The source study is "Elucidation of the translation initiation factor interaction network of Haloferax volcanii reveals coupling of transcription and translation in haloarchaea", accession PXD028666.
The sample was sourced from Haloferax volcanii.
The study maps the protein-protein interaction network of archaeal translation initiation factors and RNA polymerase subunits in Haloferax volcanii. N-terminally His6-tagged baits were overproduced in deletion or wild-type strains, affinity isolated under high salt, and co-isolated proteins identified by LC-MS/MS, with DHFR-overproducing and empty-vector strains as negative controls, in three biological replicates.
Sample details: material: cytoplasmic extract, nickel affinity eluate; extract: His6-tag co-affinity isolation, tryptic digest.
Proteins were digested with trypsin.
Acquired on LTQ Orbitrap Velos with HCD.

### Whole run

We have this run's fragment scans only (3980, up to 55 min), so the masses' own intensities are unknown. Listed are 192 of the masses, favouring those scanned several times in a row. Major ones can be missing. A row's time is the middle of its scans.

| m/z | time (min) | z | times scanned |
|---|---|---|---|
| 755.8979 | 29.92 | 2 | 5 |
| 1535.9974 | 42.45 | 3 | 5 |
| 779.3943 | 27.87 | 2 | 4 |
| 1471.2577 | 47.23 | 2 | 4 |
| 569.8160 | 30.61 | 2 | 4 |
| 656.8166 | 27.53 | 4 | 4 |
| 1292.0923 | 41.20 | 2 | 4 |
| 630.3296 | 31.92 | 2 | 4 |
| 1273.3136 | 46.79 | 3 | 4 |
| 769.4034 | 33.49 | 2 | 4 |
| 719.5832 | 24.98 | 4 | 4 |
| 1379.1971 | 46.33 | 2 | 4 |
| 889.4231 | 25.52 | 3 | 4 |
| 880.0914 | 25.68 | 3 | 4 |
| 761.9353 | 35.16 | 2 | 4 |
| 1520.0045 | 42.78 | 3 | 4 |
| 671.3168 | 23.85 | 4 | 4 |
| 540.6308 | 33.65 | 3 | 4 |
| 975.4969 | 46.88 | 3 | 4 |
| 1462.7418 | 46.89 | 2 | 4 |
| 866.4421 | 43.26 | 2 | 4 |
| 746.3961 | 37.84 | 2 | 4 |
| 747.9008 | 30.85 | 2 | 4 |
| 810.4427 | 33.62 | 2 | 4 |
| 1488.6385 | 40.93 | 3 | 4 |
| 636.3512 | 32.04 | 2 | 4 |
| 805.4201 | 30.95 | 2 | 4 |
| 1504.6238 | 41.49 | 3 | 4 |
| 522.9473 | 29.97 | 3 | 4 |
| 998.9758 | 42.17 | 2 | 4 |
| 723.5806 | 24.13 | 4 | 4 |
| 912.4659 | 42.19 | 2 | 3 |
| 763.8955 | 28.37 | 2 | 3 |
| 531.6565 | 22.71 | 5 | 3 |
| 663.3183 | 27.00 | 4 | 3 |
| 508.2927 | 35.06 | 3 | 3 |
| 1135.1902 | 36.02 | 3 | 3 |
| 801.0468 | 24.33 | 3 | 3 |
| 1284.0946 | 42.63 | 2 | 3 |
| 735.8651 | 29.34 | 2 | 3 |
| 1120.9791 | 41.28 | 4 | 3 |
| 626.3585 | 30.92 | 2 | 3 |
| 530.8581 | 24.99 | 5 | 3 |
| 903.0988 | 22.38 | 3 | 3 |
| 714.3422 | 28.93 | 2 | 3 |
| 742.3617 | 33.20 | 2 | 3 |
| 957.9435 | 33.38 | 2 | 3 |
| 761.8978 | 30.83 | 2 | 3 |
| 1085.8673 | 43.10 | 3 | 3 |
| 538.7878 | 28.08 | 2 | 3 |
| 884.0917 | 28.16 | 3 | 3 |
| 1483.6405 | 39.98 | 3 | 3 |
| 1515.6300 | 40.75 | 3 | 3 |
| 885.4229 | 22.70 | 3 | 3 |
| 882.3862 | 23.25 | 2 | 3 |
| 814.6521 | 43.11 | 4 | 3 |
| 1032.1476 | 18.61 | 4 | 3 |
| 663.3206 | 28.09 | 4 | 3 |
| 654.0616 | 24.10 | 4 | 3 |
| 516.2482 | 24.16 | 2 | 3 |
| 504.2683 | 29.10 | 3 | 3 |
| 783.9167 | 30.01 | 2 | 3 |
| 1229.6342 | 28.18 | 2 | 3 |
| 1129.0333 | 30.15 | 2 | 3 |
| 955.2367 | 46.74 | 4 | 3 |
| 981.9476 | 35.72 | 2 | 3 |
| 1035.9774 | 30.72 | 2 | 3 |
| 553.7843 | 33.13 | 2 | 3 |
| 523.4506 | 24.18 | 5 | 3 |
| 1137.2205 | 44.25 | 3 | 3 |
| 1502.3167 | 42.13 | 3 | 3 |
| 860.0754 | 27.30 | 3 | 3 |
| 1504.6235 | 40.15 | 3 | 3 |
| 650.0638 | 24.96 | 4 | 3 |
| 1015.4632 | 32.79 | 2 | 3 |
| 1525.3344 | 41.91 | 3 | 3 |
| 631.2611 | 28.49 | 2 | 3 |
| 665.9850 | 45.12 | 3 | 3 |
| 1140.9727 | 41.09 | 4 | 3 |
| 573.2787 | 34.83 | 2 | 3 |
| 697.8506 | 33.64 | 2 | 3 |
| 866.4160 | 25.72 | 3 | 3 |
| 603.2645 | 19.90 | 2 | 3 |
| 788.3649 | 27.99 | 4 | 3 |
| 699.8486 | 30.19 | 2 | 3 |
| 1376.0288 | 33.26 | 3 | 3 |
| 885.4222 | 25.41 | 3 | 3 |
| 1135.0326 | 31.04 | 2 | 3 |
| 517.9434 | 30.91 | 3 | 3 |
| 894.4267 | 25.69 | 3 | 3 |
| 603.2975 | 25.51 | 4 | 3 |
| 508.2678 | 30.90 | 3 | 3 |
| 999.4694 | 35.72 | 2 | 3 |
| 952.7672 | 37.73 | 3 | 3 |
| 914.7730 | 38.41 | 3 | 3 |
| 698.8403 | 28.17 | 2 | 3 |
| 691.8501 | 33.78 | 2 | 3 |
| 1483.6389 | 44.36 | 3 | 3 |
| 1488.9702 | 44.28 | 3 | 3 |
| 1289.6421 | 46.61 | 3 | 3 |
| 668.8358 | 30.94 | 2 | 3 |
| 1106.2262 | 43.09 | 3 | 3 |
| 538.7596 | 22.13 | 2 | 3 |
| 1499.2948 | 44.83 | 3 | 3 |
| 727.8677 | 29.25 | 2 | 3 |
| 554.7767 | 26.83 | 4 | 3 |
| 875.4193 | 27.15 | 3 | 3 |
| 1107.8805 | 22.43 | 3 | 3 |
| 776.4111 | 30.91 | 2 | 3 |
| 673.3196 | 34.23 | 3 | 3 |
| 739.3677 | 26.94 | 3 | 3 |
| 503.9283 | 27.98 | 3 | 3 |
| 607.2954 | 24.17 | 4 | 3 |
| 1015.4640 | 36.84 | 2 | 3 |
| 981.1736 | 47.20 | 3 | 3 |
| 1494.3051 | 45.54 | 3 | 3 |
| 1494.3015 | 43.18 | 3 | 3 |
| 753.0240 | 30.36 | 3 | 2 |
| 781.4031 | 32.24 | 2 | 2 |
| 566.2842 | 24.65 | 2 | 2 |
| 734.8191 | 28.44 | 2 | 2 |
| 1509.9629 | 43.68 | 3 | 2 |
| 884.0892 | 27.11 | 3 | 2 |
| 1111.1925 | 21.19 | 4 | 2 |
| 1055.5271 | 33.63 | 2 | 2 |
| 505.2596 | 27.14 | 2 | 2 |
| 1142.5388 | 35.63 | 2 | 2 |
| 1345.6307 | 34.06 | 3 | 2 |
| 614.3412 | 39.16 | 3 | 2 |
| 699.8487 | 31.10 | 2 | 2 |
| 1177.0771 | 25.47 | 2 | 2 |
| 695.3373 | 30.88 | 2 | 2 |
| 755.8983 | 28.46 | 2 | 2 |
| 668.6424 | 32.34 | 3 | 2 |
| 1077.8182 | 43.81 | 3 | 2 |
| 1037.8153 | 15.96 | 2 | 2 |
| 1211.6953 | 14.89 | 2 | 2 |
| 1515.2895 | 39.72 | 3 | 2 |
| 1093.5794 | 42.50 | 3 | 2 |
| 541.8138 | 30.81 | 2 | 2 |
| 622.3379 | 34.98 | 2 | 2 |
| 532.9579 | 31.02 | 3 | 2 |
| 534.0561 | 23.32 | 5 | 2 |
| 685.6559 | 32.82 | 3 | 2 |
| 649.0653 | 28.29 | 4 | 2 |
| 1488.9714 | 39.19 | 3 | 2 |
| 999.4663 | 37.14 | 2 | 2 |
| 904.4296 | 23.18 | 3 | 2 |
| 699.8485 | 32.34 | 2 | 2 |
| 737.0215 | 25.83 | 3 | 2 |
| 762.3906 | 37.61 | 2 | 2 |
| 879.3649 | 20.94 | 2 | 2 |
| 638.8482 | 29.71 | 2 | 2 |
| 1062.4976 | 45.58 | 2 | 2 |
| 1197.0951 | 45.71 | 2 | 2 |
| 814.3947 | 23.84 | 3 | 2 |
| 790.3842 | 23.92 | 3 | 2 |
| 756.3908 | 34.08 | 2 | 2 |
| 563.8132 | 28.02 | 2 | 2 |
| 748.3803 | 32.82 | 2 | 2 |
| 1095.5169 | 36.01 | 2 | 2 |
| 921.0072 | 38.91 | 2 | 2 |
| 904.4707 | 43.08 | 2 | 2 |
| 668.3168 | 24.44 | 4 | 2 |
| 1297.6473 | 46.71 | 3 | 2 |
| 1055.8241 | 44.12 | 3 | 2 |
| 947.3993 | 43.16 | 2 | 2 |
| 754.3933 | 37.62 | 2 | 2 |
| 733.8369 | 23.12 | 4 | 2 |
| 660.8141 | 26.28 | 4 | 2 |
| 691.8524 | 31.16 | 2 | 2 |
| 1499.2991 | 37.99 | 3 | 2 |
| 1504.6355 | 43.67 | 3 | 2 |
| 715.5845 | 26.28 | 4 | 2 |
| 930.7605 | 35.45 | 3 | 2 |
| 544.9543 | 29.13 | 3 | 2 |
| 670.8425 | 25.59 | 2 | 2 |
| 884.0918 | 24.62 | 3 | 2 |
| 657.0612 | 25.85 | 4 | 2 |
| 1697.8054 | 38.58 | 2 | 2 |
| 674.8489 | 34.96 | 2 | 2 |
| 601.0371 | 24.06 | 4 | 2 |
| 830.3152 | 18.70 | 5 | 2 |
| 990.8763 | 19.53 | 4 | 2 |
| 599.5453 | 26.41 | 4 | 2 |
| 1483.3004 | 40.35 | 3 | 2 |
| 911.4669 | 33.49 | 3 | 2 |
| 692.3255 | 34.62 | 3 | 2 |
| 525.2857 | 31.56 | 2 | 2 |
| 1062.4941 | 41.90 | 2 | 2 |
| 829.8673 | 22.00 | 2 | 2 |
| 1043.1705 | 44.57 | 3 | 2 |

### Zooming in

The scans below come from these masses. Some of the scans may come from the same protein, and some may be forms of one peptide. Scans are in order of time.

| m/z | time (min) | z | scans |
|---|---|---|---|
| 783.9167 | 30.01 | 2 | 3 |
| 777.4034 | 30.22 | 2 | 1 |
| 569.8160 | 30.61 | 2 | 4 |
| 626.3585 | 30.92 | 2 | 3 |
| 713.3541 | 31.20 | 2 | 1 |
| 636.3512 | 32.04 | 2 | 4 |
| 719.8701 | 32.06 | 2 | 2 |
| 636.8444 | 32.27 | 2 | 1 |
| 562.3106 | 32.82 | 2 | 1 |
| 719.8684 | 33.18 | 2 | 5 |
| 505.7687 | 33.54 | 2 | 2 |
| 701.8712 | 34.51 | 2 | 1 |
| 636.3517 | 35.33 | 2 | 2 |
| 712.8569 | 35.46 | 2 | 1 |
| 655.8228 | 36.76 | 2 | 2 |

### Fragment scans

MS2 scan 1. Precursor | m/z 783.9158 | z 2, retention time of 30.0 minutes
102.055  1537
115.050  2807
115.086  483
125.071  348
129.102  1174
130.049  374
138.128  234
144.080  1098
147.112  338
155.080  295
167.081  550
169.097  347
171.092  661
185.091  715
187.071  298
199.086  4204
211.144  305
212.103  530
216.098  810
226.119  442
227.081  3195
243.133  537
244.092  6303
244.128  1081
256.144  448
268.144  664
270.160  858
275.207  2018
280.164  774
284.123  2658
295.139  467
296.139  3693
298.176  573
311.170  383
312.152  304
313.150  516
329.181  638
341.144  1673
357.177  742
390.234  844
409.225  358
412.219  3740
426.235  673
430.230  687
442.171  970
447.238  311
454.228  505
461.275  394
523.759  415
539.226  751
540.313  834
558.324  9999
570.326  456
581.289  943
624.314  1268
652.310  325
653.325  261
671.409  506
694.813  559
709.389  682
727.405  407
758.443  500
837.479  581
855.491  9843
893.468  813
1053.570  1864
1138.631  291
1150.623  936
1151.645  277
What each peak is:
147.112,y1+ +K
275.207,y2+ +K
390.234,y3+ +D
461.275,y4+ +A
558.324,y5+ +P
671.409,y6+ +I
758.443,y7+ +S
855.491,y8+ +P
1138.631,y10+ +PW
187.071,b2+ +EG
129.102,y1-H2O+
540.313,y5-H2O+
837.479,y8-H2O+
102.055,a1+
280.164,int(PSI-H2O)
284.123,int(PAD)
298.176,int(PSI)
412.219,int(PADK)
581.289,int(PSIPAD)
Call: EGELPWPSIPADKK 90%
Protein: a variant or close relative of Dihydrofolate reductase HdrA (hdrA, P15093)

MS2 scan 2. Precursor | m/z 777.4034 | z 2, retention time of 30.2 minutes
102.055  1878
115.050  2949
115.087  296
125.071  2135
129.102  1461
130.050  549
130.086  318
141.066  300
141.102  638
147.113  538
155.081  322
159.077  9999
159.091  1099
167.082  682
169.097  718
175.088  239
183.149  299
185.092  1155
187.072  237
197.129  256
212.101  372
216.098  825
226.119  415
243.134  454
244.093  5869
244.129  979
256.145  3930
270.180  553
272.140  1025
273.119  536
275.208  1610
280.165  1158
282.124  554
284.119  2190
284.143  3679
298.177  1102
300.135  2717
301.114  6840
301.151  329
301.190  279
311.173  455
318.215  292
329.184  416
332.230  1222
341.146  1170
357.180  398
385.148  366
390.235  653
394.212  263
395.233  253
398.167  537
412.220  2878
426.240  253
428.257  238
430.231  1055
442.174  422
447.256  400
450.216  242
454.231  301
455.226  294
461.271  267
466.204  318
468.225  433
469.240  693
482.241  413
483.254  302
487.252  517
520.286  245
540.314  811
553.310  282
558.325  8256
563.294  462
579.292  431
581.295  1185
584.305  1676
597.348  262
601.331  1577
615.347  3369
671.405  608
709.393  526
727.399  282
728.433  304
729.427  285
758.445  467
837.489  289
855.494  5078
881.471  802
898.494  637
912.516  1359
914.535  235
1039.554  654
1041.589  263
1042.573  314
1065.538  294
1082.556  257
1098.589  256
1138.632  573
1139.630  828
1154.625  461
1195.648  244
What each peak is:
147.113,y1+ +K
275.208,y2+ +K
390.235,y3+ +D
461.271,y4+ +A
558.325,y5+ +P
671.405,y6+ +I
758.445,y7+ +S
855.494,y8+ +P
428.257,y8++
1041.589,y9+ +W
1138.632,y10+ +P
129.102,y1-H2O+
130.086,y1-NH3+
540.314,y5-H2O+
837.489,y8-H2O+
102.055,imm E
159.091,imm W
1139.630,y10+ isotope
Call: DGELPWPSIPADKK via the M+1 peak 99%
Protein: Dihydrofolate reductase HdrA (hdrA, P15093)

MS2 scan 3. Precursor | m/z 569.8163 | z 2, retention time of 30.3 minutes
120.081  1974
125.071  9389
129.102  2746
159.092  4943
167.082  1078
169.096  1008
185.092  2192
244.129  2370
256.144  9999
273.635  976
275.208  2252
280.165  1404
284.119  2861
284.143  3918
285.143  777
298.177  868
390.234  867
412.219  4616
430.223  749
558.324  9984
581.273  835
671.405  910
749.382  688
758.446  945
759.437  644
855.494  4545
Relative to scan 1, the neutral mass is about 428.20 Da lighter. Recurring here: that scan's y2+, y3+, y5+, y6+, y7+ and y8+.
What each peak is:
275.208,y2+ +KK
390.234,y3+ +D
558.324,y5+ +PA
671.405,y6+ +I
758.446,y7+ +S
855.494,y8+ +P
284.143,b2+ +PW
129.102,y1-H2O+
256.144,a2+
167.082,int(PS-H2O)
169.096,int(PA)
185.092,int(PS)
244.129,int(DK)
280.165,int(PSI-H2O)
298.177,int(PSI)
412.219,int(PADK)
159.092,imm W
Call: PWPSIPADKK 99%
Protein: Dihydrofolate reductase HdrA (hdrA, P15093)

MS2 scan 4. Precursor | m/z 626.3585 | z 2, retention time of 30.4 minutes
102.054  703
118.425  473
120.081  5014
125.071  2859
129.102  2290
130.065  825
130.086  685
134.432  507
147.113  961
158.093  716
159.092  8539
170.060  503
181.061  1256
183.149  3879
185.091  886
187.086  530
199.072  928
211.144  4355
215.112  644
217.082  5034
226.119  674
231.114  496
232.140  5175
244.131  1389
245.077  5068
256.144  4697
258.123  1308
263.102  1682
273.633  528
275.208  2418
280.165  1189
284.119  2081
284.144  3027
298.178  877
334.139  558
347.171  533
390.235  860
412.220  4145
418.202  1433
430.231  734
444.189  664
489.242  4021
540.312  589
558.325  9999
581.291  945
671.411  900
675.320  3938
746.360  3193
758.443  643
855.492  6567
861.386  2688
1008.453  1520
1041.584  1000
Compared with scan 3, this peptide measures about 113.08 Da heavier. Shared peaks include that scan's y2+, y3+, y5+, y6+, y7+ and y8+.
What each peak is:
147.113,y1+ +K
275.208,y2+ +K
390.235,y3+ +D
558.325,y5+ +PA
671.411,y6+ +I
758.443,y7+ +S
855.492,y8+ +P
1041.584,y9+ +W
211.144,b2+ +LP
129.102,y1-H2O+
130.086,y1-NH3+
540.312,y5-H2O+
183.149,a2+
280.165,int(PSI-H2O)
298.178,int(PSI)
412.220,int(PADK)
581.291,int(PSIPAD)
159.092,imm W
Call: LPWPSIPADKK 99%
Protein: Dihydrofolate reductase HdrA (hdrA, P15093)

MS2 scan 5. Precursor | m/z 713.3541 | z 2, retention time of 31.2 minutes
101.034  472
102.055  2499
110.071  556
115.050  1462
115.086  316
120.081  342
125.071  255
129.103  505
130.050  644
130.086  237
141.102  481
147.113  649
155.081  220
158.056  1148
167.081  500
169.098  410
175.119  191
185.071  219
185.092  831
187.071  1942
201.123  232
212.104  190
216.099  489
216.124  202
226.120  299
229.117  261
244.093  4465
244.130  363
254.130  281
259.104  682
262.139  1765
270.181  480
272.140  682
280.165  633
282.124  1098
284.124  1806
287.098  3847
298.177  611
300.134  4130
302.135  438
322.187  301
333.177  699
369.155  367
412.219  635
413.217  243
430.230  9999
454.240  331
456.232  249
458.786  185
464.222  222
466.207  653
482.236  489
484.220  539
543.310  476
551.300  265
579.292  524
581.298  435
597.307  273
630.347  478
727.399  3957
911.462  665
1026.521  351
What each peak is:
147.113,y1+ +K
262.139,y2+ +D
333.177,y3+ +A
430.230,y4+ +P
543.310,y5+ +I
630.347,y6+ +S
727.399,y7+ +P
129.103,y1-H2O+
130.086,y1-NH3+
244.130,y2-H2O+
412.219,y4-H2O+
280.165,int(PSI-H2O)
284.124,int(PAD)
298.177,int(PSI)
102.055,imm E
Call: DGELPWPSIPADK via the M+1 peak 90%
Protein: Dihydrofolate reductase HdrA (hdrA, P15093)

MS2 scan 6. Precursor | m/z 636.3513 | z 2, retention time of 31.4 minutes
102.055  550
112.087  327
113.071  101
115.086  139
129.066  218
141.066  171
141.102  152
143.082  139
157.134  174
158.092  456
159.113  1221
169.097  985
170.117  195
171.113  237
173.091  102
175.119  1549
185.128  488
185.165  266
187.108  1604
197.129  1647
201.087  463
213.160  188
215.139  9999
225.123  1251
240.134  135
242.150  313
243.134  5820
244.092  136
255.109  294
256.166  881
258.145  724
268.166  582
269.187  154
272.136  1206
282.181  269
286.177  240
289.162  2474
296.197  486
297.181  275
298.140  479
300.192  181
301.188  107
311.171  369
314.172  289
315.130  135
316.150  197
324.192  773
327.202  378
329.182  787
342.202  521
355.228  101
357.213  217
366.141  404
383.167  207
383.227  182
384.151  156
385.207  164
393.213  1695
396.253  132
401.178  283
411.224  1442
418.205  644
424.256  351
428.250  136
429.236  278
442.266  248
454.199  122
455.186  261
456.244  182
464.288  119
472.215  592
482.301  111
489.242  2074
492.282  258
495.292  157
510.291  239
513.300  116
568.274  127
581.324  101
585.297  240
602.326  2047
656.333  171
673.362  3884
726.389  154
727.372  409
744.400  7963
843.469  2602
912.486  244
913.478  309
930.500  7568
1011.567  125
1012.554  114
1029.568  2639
What each peak is:
175.119,y1+ +R
289.162,y2+ +N
418.205,y3+ +E
489.242,y4+ +A
602.326,y5+ +L
673.362,y6+ +A
744.400,y7+ +A
843.469,y8+ +V
930.500,y9+ +S
1029.568,y10+ +V
243.134,b2+ +EL
342.202,b3+ +V
429.236,b4+ +S
158.092,y1-NH3+
272.136,y2-NH3+
401.178,y3-NH3+
472.215,y4-NH3+
585.297,y5-NH3+
656.333,y6-NH3+
726.389,y7-H2O+
727.372,y7-NH3+
912.486,y9-H2O+
913.478,y9-NH3+
1011.567,y10-H2O+
225.123,b2-H2O+
324.192,b3-H2O+
411.224,b4-H2O+
510.291,b5-H2O+
581.324,b6-H2O+
102.055,a1+
215.139,a2+
115.086,int(AA-CO)
143.082,int(AA)
157.134,int(AL-CO)
159.113,int(VS-CO)
169.097,int(VS-H2O)
171.113,int(VA)
173.091,int(AE-CO)
185.128,int(AL)
185.165,int(LV-CO)
187.108,int(VS)
201.087,int(AE)
213.160,int(LV)
240.134,int(SVA-H2O)
242.150,int(VAA)
244.092,int(EN)
256.166,int(AAL)
258.145,int(SVA)
268.166,int(VSV-H2O)
282.181,int(LVS-H2O)
286.177,int(VSV)
300.192,int(LVS)
314.172,int(LAE)
315.130,int(AEN)
327.202,int(AALA)
329.182,int(SVAA)
357.213,int(VSVA)
385.207,int(ALAE)
112.087,imm R-NH3
Call: ELVSVAALAENR 99%
Protein: Dihydrofolate reductase HdrA (hdrA, P15093)

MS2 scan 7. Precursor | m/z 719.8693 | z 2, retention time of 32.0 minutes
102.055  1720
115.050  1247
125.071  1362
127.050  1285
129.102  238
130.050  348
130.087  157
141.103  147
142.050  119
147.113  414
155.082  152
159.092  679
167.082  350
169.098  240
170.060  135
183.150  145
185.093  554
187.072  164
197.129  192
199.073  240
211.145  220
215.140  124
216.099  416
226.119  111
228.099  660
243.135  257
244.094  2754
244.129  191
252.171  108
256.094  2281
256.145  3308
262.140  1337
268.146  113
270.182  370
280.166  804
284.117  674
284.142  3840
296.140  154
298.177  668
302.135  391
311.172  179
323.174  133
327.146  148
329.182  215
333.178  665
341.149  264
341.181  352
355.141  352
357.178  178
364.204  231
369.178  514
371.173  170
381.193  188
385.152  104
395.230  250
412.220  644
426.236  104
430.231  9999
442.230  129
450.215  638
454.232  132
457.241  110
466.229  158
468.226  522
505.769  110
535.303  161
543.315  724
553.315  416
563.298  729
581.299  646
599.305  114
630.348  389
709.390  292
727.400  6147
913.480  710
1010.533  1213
Compared with scan 1, this peptide measures about 128.09 Da lighter. The peaks in common include scan 1's b2+ and y1+. Shifted by that mass: scan 1's y3+ to 262.140 (y2+ here), y4+ to 333.178 (y3+ here), y5+ to 430.231 (y4+ here), y6+ to 543.315 (y5+ here), y7+ to 630.348 (y6+ here).
What each peak is:
147.113,y1+ +K
262.140,y2+ +D
333.178,y3+ +A
430.231,y4+ +P
543.315,y5+ +I
630.348,y6+ +S
727.400,y7+ +P
364.204,y7++
913.480,y8+ +W
457.241,y8++
1010.533,y9+ +P
505.769,y9++
187.072,b2+ +EG
129.102,y1-H2O+
130.087,y1-NH3+
244.129,y2-H2O+
412.220,y4-H2O+
709.390,y7-H2O+
102.055,a1+
141.103,int(PA-CO)
167.082,int(PS-H2O)
169.098,int(PA)
183.150,int(LP-CO)
185.093,int(PS)
211.145,int(LP)
215.140,int(EL-CO)
243.135,int(EL)
256.145,int(PW-CO)
280.166,int(PSI-H2O)
284.142,int(PW)
298.177,int(PSI)
371.173,int(WPS)
381.193,int(PWP)
395.230,int(PSIP)
468.226,int(PWPS)
159.092,imm W
Call: EGELPWPSIPADK 90%
Protein: a variant or close relative of Dihydrofolate reductase HdrA (hdrA, P15093)

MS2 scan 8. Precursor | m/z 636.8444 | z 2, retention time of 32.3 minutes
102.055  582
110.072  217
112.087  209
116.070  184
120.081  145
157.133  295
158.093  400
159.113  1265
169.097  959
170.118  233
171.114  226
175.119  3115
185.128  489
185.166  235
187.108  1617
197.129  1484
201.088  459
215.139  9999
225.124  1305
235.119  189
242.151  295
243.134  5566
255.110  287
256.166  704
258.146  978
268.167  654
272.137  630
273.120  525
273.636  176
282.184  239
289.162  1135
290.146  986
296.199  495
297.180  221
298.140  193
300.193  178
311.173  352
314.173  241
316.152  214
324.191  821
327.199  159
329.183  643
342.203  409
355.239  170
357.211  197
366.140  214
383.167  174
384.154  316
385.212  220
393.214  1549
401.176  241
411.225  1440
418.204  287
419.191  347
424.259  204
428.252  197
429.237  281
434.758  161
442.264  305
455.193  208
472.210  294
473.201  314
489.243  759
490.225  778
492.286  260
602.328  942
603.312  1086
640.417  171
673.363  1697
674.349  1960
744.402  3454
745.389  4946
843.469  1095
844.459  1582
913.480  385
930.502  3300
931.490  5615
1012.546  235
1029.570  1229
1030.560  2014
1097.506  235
Compared with scan 6, this peptide measures about 0.99 Da heavier. Shared peaks include that scan's b2+, b3+, b4+ and y1+. Shifted by that mass: scan 6's y2+ to 290.146, y3+ to 419.191, y4+ to 490.225, y5+ to 603.312, y6+ to 674.349.
What each peak is:
175.119,y1+ +R
290.146,y2+ +N[Deamidated]
419.191,y3+ +E
490.225,y4+ +A
603.312,y5+ +L
674.349,y6+ +A
745.389,y7+ +A
844.459,y8+ +V
931.490,y9+ +S
1030.560,y10+ +V
243.134,b2+ +EL
342.203,b3+ +V
429.237,b4+ +S
158.093,y1-NH3+
272.137,y2-H2O+
273.120,y2-NH3+
401.176,y3-H2O+
472.210,y4-H2O+
473.201,y4-NH3+
913.480,y9-H2O+
1012.546,y10-H2O+
225.124,b2-H2O+
324.191,b3-H2O+
411.225,b4-H2O+
102.055,a1+
215.139,a2+
157.133,int(AL-CO)
159.113,int(VS-CO)
169.097,int(VS-H2O)
171.114,int(VA)
185.128,int(AL)
187.108,int(VS)
201.088,int(AE)
242.151,int(VAA)
256.166,int(AAL)
258.146,int(SVA)
282.184,int(LVS-H2O)
300.193,int(LVS)
314.173,int(LAE)
329.183,int(SVAA)
385.212,int(ALAE)
112.087,imm R-NH3
Call: ELVSVAALAEN[Deamidated]R 98%
Protein: Dihydrofolate reductase HdrA (hdrA, P15093)

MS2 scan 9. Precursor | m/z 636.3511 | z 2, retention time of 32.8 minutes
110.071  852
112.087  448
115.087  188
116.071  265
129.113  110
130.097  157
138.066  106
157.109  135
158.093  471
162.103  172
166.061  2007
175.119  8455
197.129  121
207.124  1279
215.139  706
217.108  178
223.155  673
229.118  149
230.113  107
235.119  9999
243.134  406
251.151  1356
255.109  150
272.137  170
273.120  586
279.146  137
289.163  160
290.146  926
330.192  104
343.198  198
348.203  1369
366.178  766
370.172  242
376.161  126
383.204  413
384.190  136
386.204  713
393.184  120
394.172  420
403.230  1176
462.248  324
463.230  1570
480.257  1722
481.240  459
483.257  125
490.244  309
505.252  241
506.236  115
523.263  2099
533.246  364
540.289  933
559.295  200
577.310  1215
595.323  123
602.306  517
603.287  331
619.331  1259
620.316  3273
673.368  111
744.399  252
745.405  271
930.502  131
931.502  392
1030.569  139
Same precursor as scan 6. Shared peaks include scan 6's b2+, y1+, y2+, y6+, y7+ and y9+.
What each peak is:
175.119,y1+ +R
289.163,y2+ +N
673.368,y6+
744.399,y7+ +A
930.502,y9+ +SV
243.134,b2+ +EL
157.109,y1-H2O+
158.093,y1-NH3+
272.137,y2-NH3+
215.139,a2+
112.087,imm R-NH3
129.113,imm R
Call: ELVSVAALAENR 55%; or none of these 45%
Protein: Dihydrofolate reductase HdrA (hdrA, P15093), if the peptide is right

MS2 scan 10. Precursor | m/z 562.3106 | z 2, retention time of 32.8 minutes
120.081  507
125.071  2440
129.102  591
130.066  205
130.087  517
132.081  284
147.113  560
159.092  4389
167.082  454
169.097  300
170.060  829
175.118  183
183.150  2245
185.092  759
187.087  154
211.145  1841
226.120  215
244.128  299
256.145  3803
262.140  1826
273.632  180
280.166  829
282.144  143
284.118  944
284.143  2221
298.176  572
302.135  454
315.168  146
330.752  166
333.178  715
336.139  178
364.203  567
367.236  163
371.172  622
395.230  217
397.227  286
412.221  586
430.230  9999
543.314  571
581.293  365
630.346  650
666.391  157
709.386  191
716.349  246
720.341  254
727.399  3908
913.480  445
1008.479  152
Compared with scan 4, this peptide measures about 128.10 Da lighter. Recurring here: scan 4's b2+ and y1+. Shifted by that mass: scan 4's y3+ to 262.140 (y2+ here), y5+ to 430.230 (y4+ here), y6+ to 543.314 (y5+ here), y7+ to 630.346 (y6+ here), y8+ to 727.399 (y7+ here).
What each peak is:
147.113,y1+ +K
262.140,y2+ +D
333.178,y3+ +A
430.230,y4+ +P
543.314,y5+ +I
630.346,y6+ +S
727.399,y7+ +P
364.203,y7++
913.480,y8+ +W
211.145,b2+ +LP
397.227,b3+ +W
129.102,y1-H2O+
130.087,y1-NH3+
244.128,y2-H2O+
315.168,y3-H2O+
412.221,y4-H2O+
709.386,y7-H2O+
183.150,a2+
167.082,int(PS-H2O)
169.097,int(PA)
185.092,int(PS)
280.166,int(PSI-H2O)
298.176,int(PSI)
371.172,int(WPS)
395.230,int(PSIP)
581.293,int(PSIPAD)
159.092,imm W
Call: LPWPSIPADK 99%
Protein: Dihydrofolate reductase HdrA (hdrA, P15093)

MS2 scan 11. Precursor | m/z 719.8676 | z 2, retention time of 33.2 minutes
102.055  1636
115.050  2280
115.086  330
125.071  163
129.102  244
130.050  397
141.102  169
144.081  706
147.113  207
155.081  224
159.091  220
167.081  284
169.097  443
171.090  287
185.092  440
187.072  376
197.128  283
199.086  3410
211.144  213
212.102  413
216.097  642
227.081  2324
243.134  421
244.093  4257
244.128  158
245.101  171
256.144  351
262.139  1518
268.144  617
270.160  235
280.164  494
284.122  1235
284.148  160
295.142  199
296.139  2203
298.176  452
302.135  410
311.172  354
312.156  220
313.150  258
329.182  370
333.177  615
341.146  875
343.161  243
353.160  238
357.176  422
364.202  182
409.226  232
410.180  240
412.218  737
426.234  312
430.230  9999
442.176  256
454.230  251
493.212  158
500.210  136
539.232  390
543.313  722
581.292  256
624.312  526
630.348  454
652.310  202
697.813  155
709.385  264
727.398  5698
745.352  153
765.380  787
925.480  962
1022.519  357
The same precursor as scan 7. The peaks in common include scan 7's y1+, y2+, y3+, y4+, y5+, y6+, y7+ and y7++.
What each peak is:
147.113,y1+ +K
262.139,y2+ +D
333.177,y3+ +A
430.230,y4+ +P
543.313,y5+ +I
630.348,y6+ +S
727.398,y7+ +P
364.202,y7++
187.072,b2+ +EG
129.102,y1-H2O+
244.128,y2-H2O+
412.218,y4-H2O+
709.385,y7-H2O+
102.055,a1+
141.102,int(PA-CO)
167.081,int(PS-H2O)
169.097,int(PA)
185.092,int(PS)
211.144,int(LP)
243.134,int(EL)
280.164,int(PSI-H2O)
284.122,int(PAD)
298.176,int(PSI)
581.292,int(PSIPAD)
159.091,imm W
Call: EGELPWPSIPADK 95%
Protein: a variant or close relative of Dihydrofolate reductase HdrA (hdrA, P15093)

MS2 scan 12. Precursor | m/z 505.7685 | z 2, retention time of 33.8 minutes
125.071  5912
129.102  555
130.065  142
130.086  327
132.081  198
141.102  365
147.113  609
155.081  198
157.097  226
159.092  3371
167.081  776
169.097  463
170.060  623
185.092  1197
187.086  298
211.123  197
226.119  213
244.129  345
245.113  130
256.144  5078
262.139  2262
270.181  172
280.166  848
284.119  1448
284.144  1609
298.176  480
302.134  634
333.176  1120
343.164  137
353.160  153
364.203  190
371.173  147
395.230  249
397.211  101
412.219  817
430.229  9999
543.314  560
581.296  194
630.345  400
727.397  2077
Relative to scan 10, the neutral mass is about 113.08 Da lighter. Recurring here: scan 10's y1+, y2+, y3+, y4+, y5+, y6+, y7+ and y7++.
What each peak is:
147.113,y1+ +K
262.139,y2+ +D
333.176,y3+ +A
430.229,y4+ +P
543.314,y5+ +I
630.345,y6+ +S
727.397,y7+ +P
364.203,y7++
129.102,y1-H2O+
130.086,y1-NH3+
244.129,y2-H2O+
245.113,y2-NH3+
412.219,y4-H2O+
256.144,a2+
141.102,int(PA-CO)
157.097,int(PS-CO)
167.081,int(PS-H2O)
169.097,int(PA)
185.092,int(PS)
280.166,int(PSI-H2O)
298.176,int(PSI)
353.160,int(WPS-H2O)
371.173,int(WPS)
395.230,int(PSIP)
397.211,int(IPAD)
581.296,int(PSIPAD)
159.092,imm W
Call: PWPSIPADK 99%
Protein: Dihydrofolate reductase HdrA (hdrA, P15093)

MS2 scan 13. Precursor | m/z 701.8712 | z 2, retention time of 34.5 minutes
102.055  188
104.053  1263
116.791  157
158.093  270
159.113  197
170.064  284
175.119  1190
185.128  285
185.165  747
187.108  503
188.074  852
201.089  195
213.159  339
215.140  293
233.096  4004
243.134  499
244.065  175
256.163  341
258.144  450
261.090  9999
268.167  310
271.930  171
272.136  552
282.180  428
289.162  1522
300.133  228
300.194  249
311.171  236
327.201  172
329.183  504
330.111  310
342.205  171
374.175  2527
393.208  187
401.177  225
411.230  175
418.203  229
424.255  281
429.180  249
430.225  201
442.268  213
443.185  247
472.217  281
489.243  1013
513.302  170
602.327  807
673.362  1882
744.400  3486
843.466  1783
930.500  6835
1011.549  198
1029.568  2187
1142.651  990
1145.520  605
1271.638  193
Relative to scan 6, the neutral mass is about 131.04 Da heavier. Shared peaks include that scan's y3+, y4+, y5+, y6+, y7+, y8+, y9+ and y10+. Shifted by that mass: that scan's b2+ to 374.175 (b3+ here).
What each peak is:
175.119,y1+ +R
289.162,y2+ +N
418.203,y3+ +E
489.243,y4+ +A
602.327,y5+ +L
673.362,y6+ +A
744.400,y7+ +A
843.466,y8+ +V
930.500,y9+ +S
1029.568,y10+ +V
1142.651,y11+ +L
261.090,b2+ +ME
374.175,b3+ +L
158.093,y1-NH3+
272.136,y2-NH3+
401.177,y3-NH3+
472.217,y4-NH3+
1011.549,y10-H2O+
233.096,a2+
159.113,int(VS-CO)
185.128,int(AL)
185.165,int(LV-CO)
187.108,int(VS)
201.089,int(AE)
213.159,int(LV)
215.140,int(EL-CO)
243.134,int(EL)
256.163,int(AAL)
258.144,int(SVA)
282.180,int(LVS-H2O)
300.194,int(LVS)
327.201,int(AALA)
329.183,int(SVAA)
342.205,int(ELV)
102.055,imm E
104.053,imm M
Call: MELVSVAALAENR 99%
Protein: Dihydrofolate reductase HdrA (hdrA, P15093)

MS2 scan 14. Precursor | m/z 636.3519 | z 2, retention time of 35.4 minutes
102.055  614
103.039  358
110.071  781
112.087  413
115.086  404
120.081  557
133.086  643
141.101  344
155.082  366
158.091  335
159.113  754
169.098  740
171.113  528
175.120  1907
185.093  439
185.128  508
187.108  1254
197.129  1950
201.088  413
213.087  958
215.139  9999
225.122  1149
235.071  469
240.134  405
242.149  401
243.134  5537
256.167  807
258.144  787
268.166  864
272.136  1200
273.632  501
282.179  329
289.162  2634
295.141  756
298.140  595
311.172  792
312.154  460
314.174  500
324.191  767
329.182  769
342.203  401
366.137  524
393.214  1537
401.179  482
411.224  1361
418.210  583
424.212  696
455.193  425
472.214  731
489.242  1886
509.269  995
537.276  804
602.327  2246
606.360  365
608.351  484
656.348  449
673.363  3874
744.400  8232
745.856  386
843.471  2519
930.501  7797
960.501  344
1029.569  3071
The same precursor as scan 6, but 4 min later. Recurring here: scan 6's y2+, y4+, y5+, y6+, y7+, y8+, y9+ and y10+.
What each peak is:
175.120,y1+ +R
289.162,y2+ +N
489.242,y4+ +AE
602.327,y5+ +L
673.363,y6+ +A
744.400,y7+ +A
843.471,y8+ +V
930.501,y9+ +S
1029.569,y10+ +V
243.134,b2+ +EL
342.203,b3+ +V
158.091,y1-NH3+
272.136,y2-NH3+
401.179,y3-NH3+
472.214,y4-NH3+
225.122,b2-H2O+
324.191,b3-H2O+
411.224,b4-H2O+
102.055,a1+
215.139,a2+
159.113,int(VS-CO)
169.098,int(VS-H2O)
171.113,int(VA)
185.128,int(AL)
187.108,int(VS)
201.088,int(AE)
240.134,int(SVA-H2O)
242.149,int(VAA)
256.167,int(AAL)
258.144,int(SVA)
314.174,int(LAE)
329.182,int(SVAA)
112.087,imm R-NH3
Call: ELVSVAALAENR 99%
Protein: Dihydrofolate reductase HdrA (hdrA, P15093)

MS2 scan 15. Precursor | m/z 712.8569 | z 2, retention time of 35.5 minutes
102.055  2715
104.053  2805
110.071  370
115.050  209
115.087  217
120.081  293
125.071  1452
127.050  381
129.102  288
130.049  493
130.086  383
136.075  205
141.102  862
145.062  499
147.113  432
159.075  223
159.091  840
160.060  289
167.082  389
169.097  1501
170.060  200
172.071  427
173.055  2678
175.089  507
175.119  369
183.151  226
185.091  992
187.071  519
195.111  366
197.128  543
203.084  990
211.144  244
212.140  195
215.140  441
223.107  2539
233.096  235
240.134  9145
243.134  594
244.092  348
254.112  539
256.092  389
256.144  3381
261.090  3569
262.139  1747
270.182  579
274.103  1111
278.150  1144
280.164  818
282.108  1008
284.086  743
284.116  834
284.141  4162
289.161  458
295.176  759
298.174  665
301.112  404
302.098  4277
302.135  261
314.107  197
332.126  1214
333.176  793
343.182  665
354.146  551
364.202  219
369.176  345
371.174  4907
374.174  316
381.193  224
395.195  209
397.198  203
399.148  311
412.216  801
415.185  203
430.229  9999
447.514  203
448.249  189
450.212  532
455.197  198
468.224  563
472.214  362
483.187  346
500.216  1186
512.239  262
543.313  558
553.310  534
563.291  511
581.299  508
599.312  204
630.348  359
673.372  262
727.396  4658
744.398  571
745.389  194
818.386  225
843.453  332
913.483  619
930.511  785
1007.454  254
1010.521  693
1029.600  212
Compared with scan 10, this peptide measures about 301.09 Da heavier. Recurring here: scan 10's y2+, y3+, y4+, y5+, y6+, y7+, y7++ and y8+. Shifted by that mass: that scan's b2+ to 512.239 (b5+ here).
What each peak is:
147.113,y1+ +K
262.139,y2+ +D
333.176,y3+ +A
430.229,y4+ +P
543.313,y5+ +I
630.348,y6+ +S
727.396,y7+ +P
364.202,y7++
913.483,y8+ +W
1010.521,y9+ +P
173.055,b2+ +DG
302.098,b3+ +E
415.185,b4+ +L
512.239,b5+ +P
129.102,y1-H2O+
130.086,y1-NH3+
412.216,y4-H2O+
553.310,y10-H2O++
284.086,b3-H2O+
145.062,a2+
274.103,a3+
280.164,int(PSI-H2O)
298.174,int(PSI)
381.193,int(PWP)
468.224,int(PWPS)
102.055,imm E
159.091,imm W
Call: DGELPWPSIPADK 99%
Protein: Dihydrofolate reductase HdrA (hdrA, P15093)

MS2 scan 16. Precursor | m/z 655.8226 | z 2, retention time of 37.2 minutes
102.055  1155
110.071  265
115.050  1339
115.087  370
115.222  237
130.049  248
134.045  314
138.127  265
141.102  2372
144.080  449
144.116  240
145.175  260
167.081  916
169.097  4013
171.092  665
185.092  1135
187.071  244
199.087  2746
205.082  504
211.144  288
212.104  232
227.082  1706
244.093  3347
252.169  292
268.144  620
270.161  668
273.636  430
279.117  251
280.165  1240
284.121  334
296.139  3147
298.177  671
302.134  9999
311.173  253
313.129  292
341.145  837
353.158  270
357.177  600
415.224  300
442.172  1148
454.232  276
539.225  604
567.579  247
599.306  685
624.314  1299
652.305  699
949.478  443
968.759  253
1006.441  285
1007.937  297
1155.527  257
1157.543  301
Compared with scan 11, this peptide measures about 128.09 Da lighter. Recurring here: that scan's b2+. Moved by the same mass: scan 11's y2+ to 134.045 (y1+ here), y3+ to 205.082 (y2+ here), y4+ to 302.134 (y3+ here), y5+ to 415.224 (y4+ here), y7+ to 599.306 (y6+ here).
What each peak is:
134.045,y1+ +D
205.082,y2+ +A
302.134,y3+ +P
415.224,y4+ +I
599.306,y6+ +PS
187.071,b2+ +EG
284.121,y3-H2O+
102.055,a1+
280.165,int(PSI-H2O)
298.177,int(PSI)
Call: EGELPWPSIPAD 90%
Protein: a variant or close relative of Dihydrofolate reductase HdrA (hdrA, P15093)

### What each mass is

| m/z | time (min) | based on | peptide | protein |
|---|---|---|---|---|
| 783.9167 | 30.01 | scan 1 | EGELPWPSIPADKK | a variant or close relative of hdrA |
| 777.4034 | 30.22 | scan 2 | DGELPWPSIPADKK via the M+1 peak | hdrA |
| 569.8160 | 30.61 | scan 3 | PWPSIPADKK | hdrA |
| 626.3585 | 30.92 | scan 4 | LPWPSIPADKK | hdrA |
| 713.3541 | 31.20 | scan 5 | DGELPWPSIPADK via the M+1 peak | hdrA |
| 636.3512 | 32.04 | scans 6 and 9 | ELVSVAALAENR | hdrA |
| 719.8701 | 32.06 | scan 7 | EGELPWPSIPADK | a variant or close relative of hdrA |
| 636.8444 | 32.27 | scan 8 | ELVSVAALAEN[Deamidated]R | hdrA |
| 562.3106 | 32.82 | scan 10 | LPWPSIPADK | hdrA |
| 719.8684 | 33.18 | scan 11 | EGELPWPSIPADK | a variant or close relative of hdrA |
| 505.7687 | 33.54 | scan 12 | PWPSIPADK | hdrA |
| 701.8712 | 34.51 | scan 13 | MELVSVAALAENR | hdrA |
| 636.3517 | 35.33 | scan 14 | ELVSVAALAENR | hdrA |
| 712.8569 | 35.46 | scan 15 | DGELPWPSIPADK | hdrA |
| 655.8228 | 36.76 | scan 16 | EGELPWPSIPAD | a variant or close relative of hdrA |

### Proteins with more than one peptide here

- Scans 1, 2, 3, 4, 5, 6, 7, 8, 10, 11, 12, 13, 14, 15 and 16: 11 peptides of Dihydrofolate reductase HdrA (hdrA, P15093) or of its close relatives. Scan 9 may belong here too.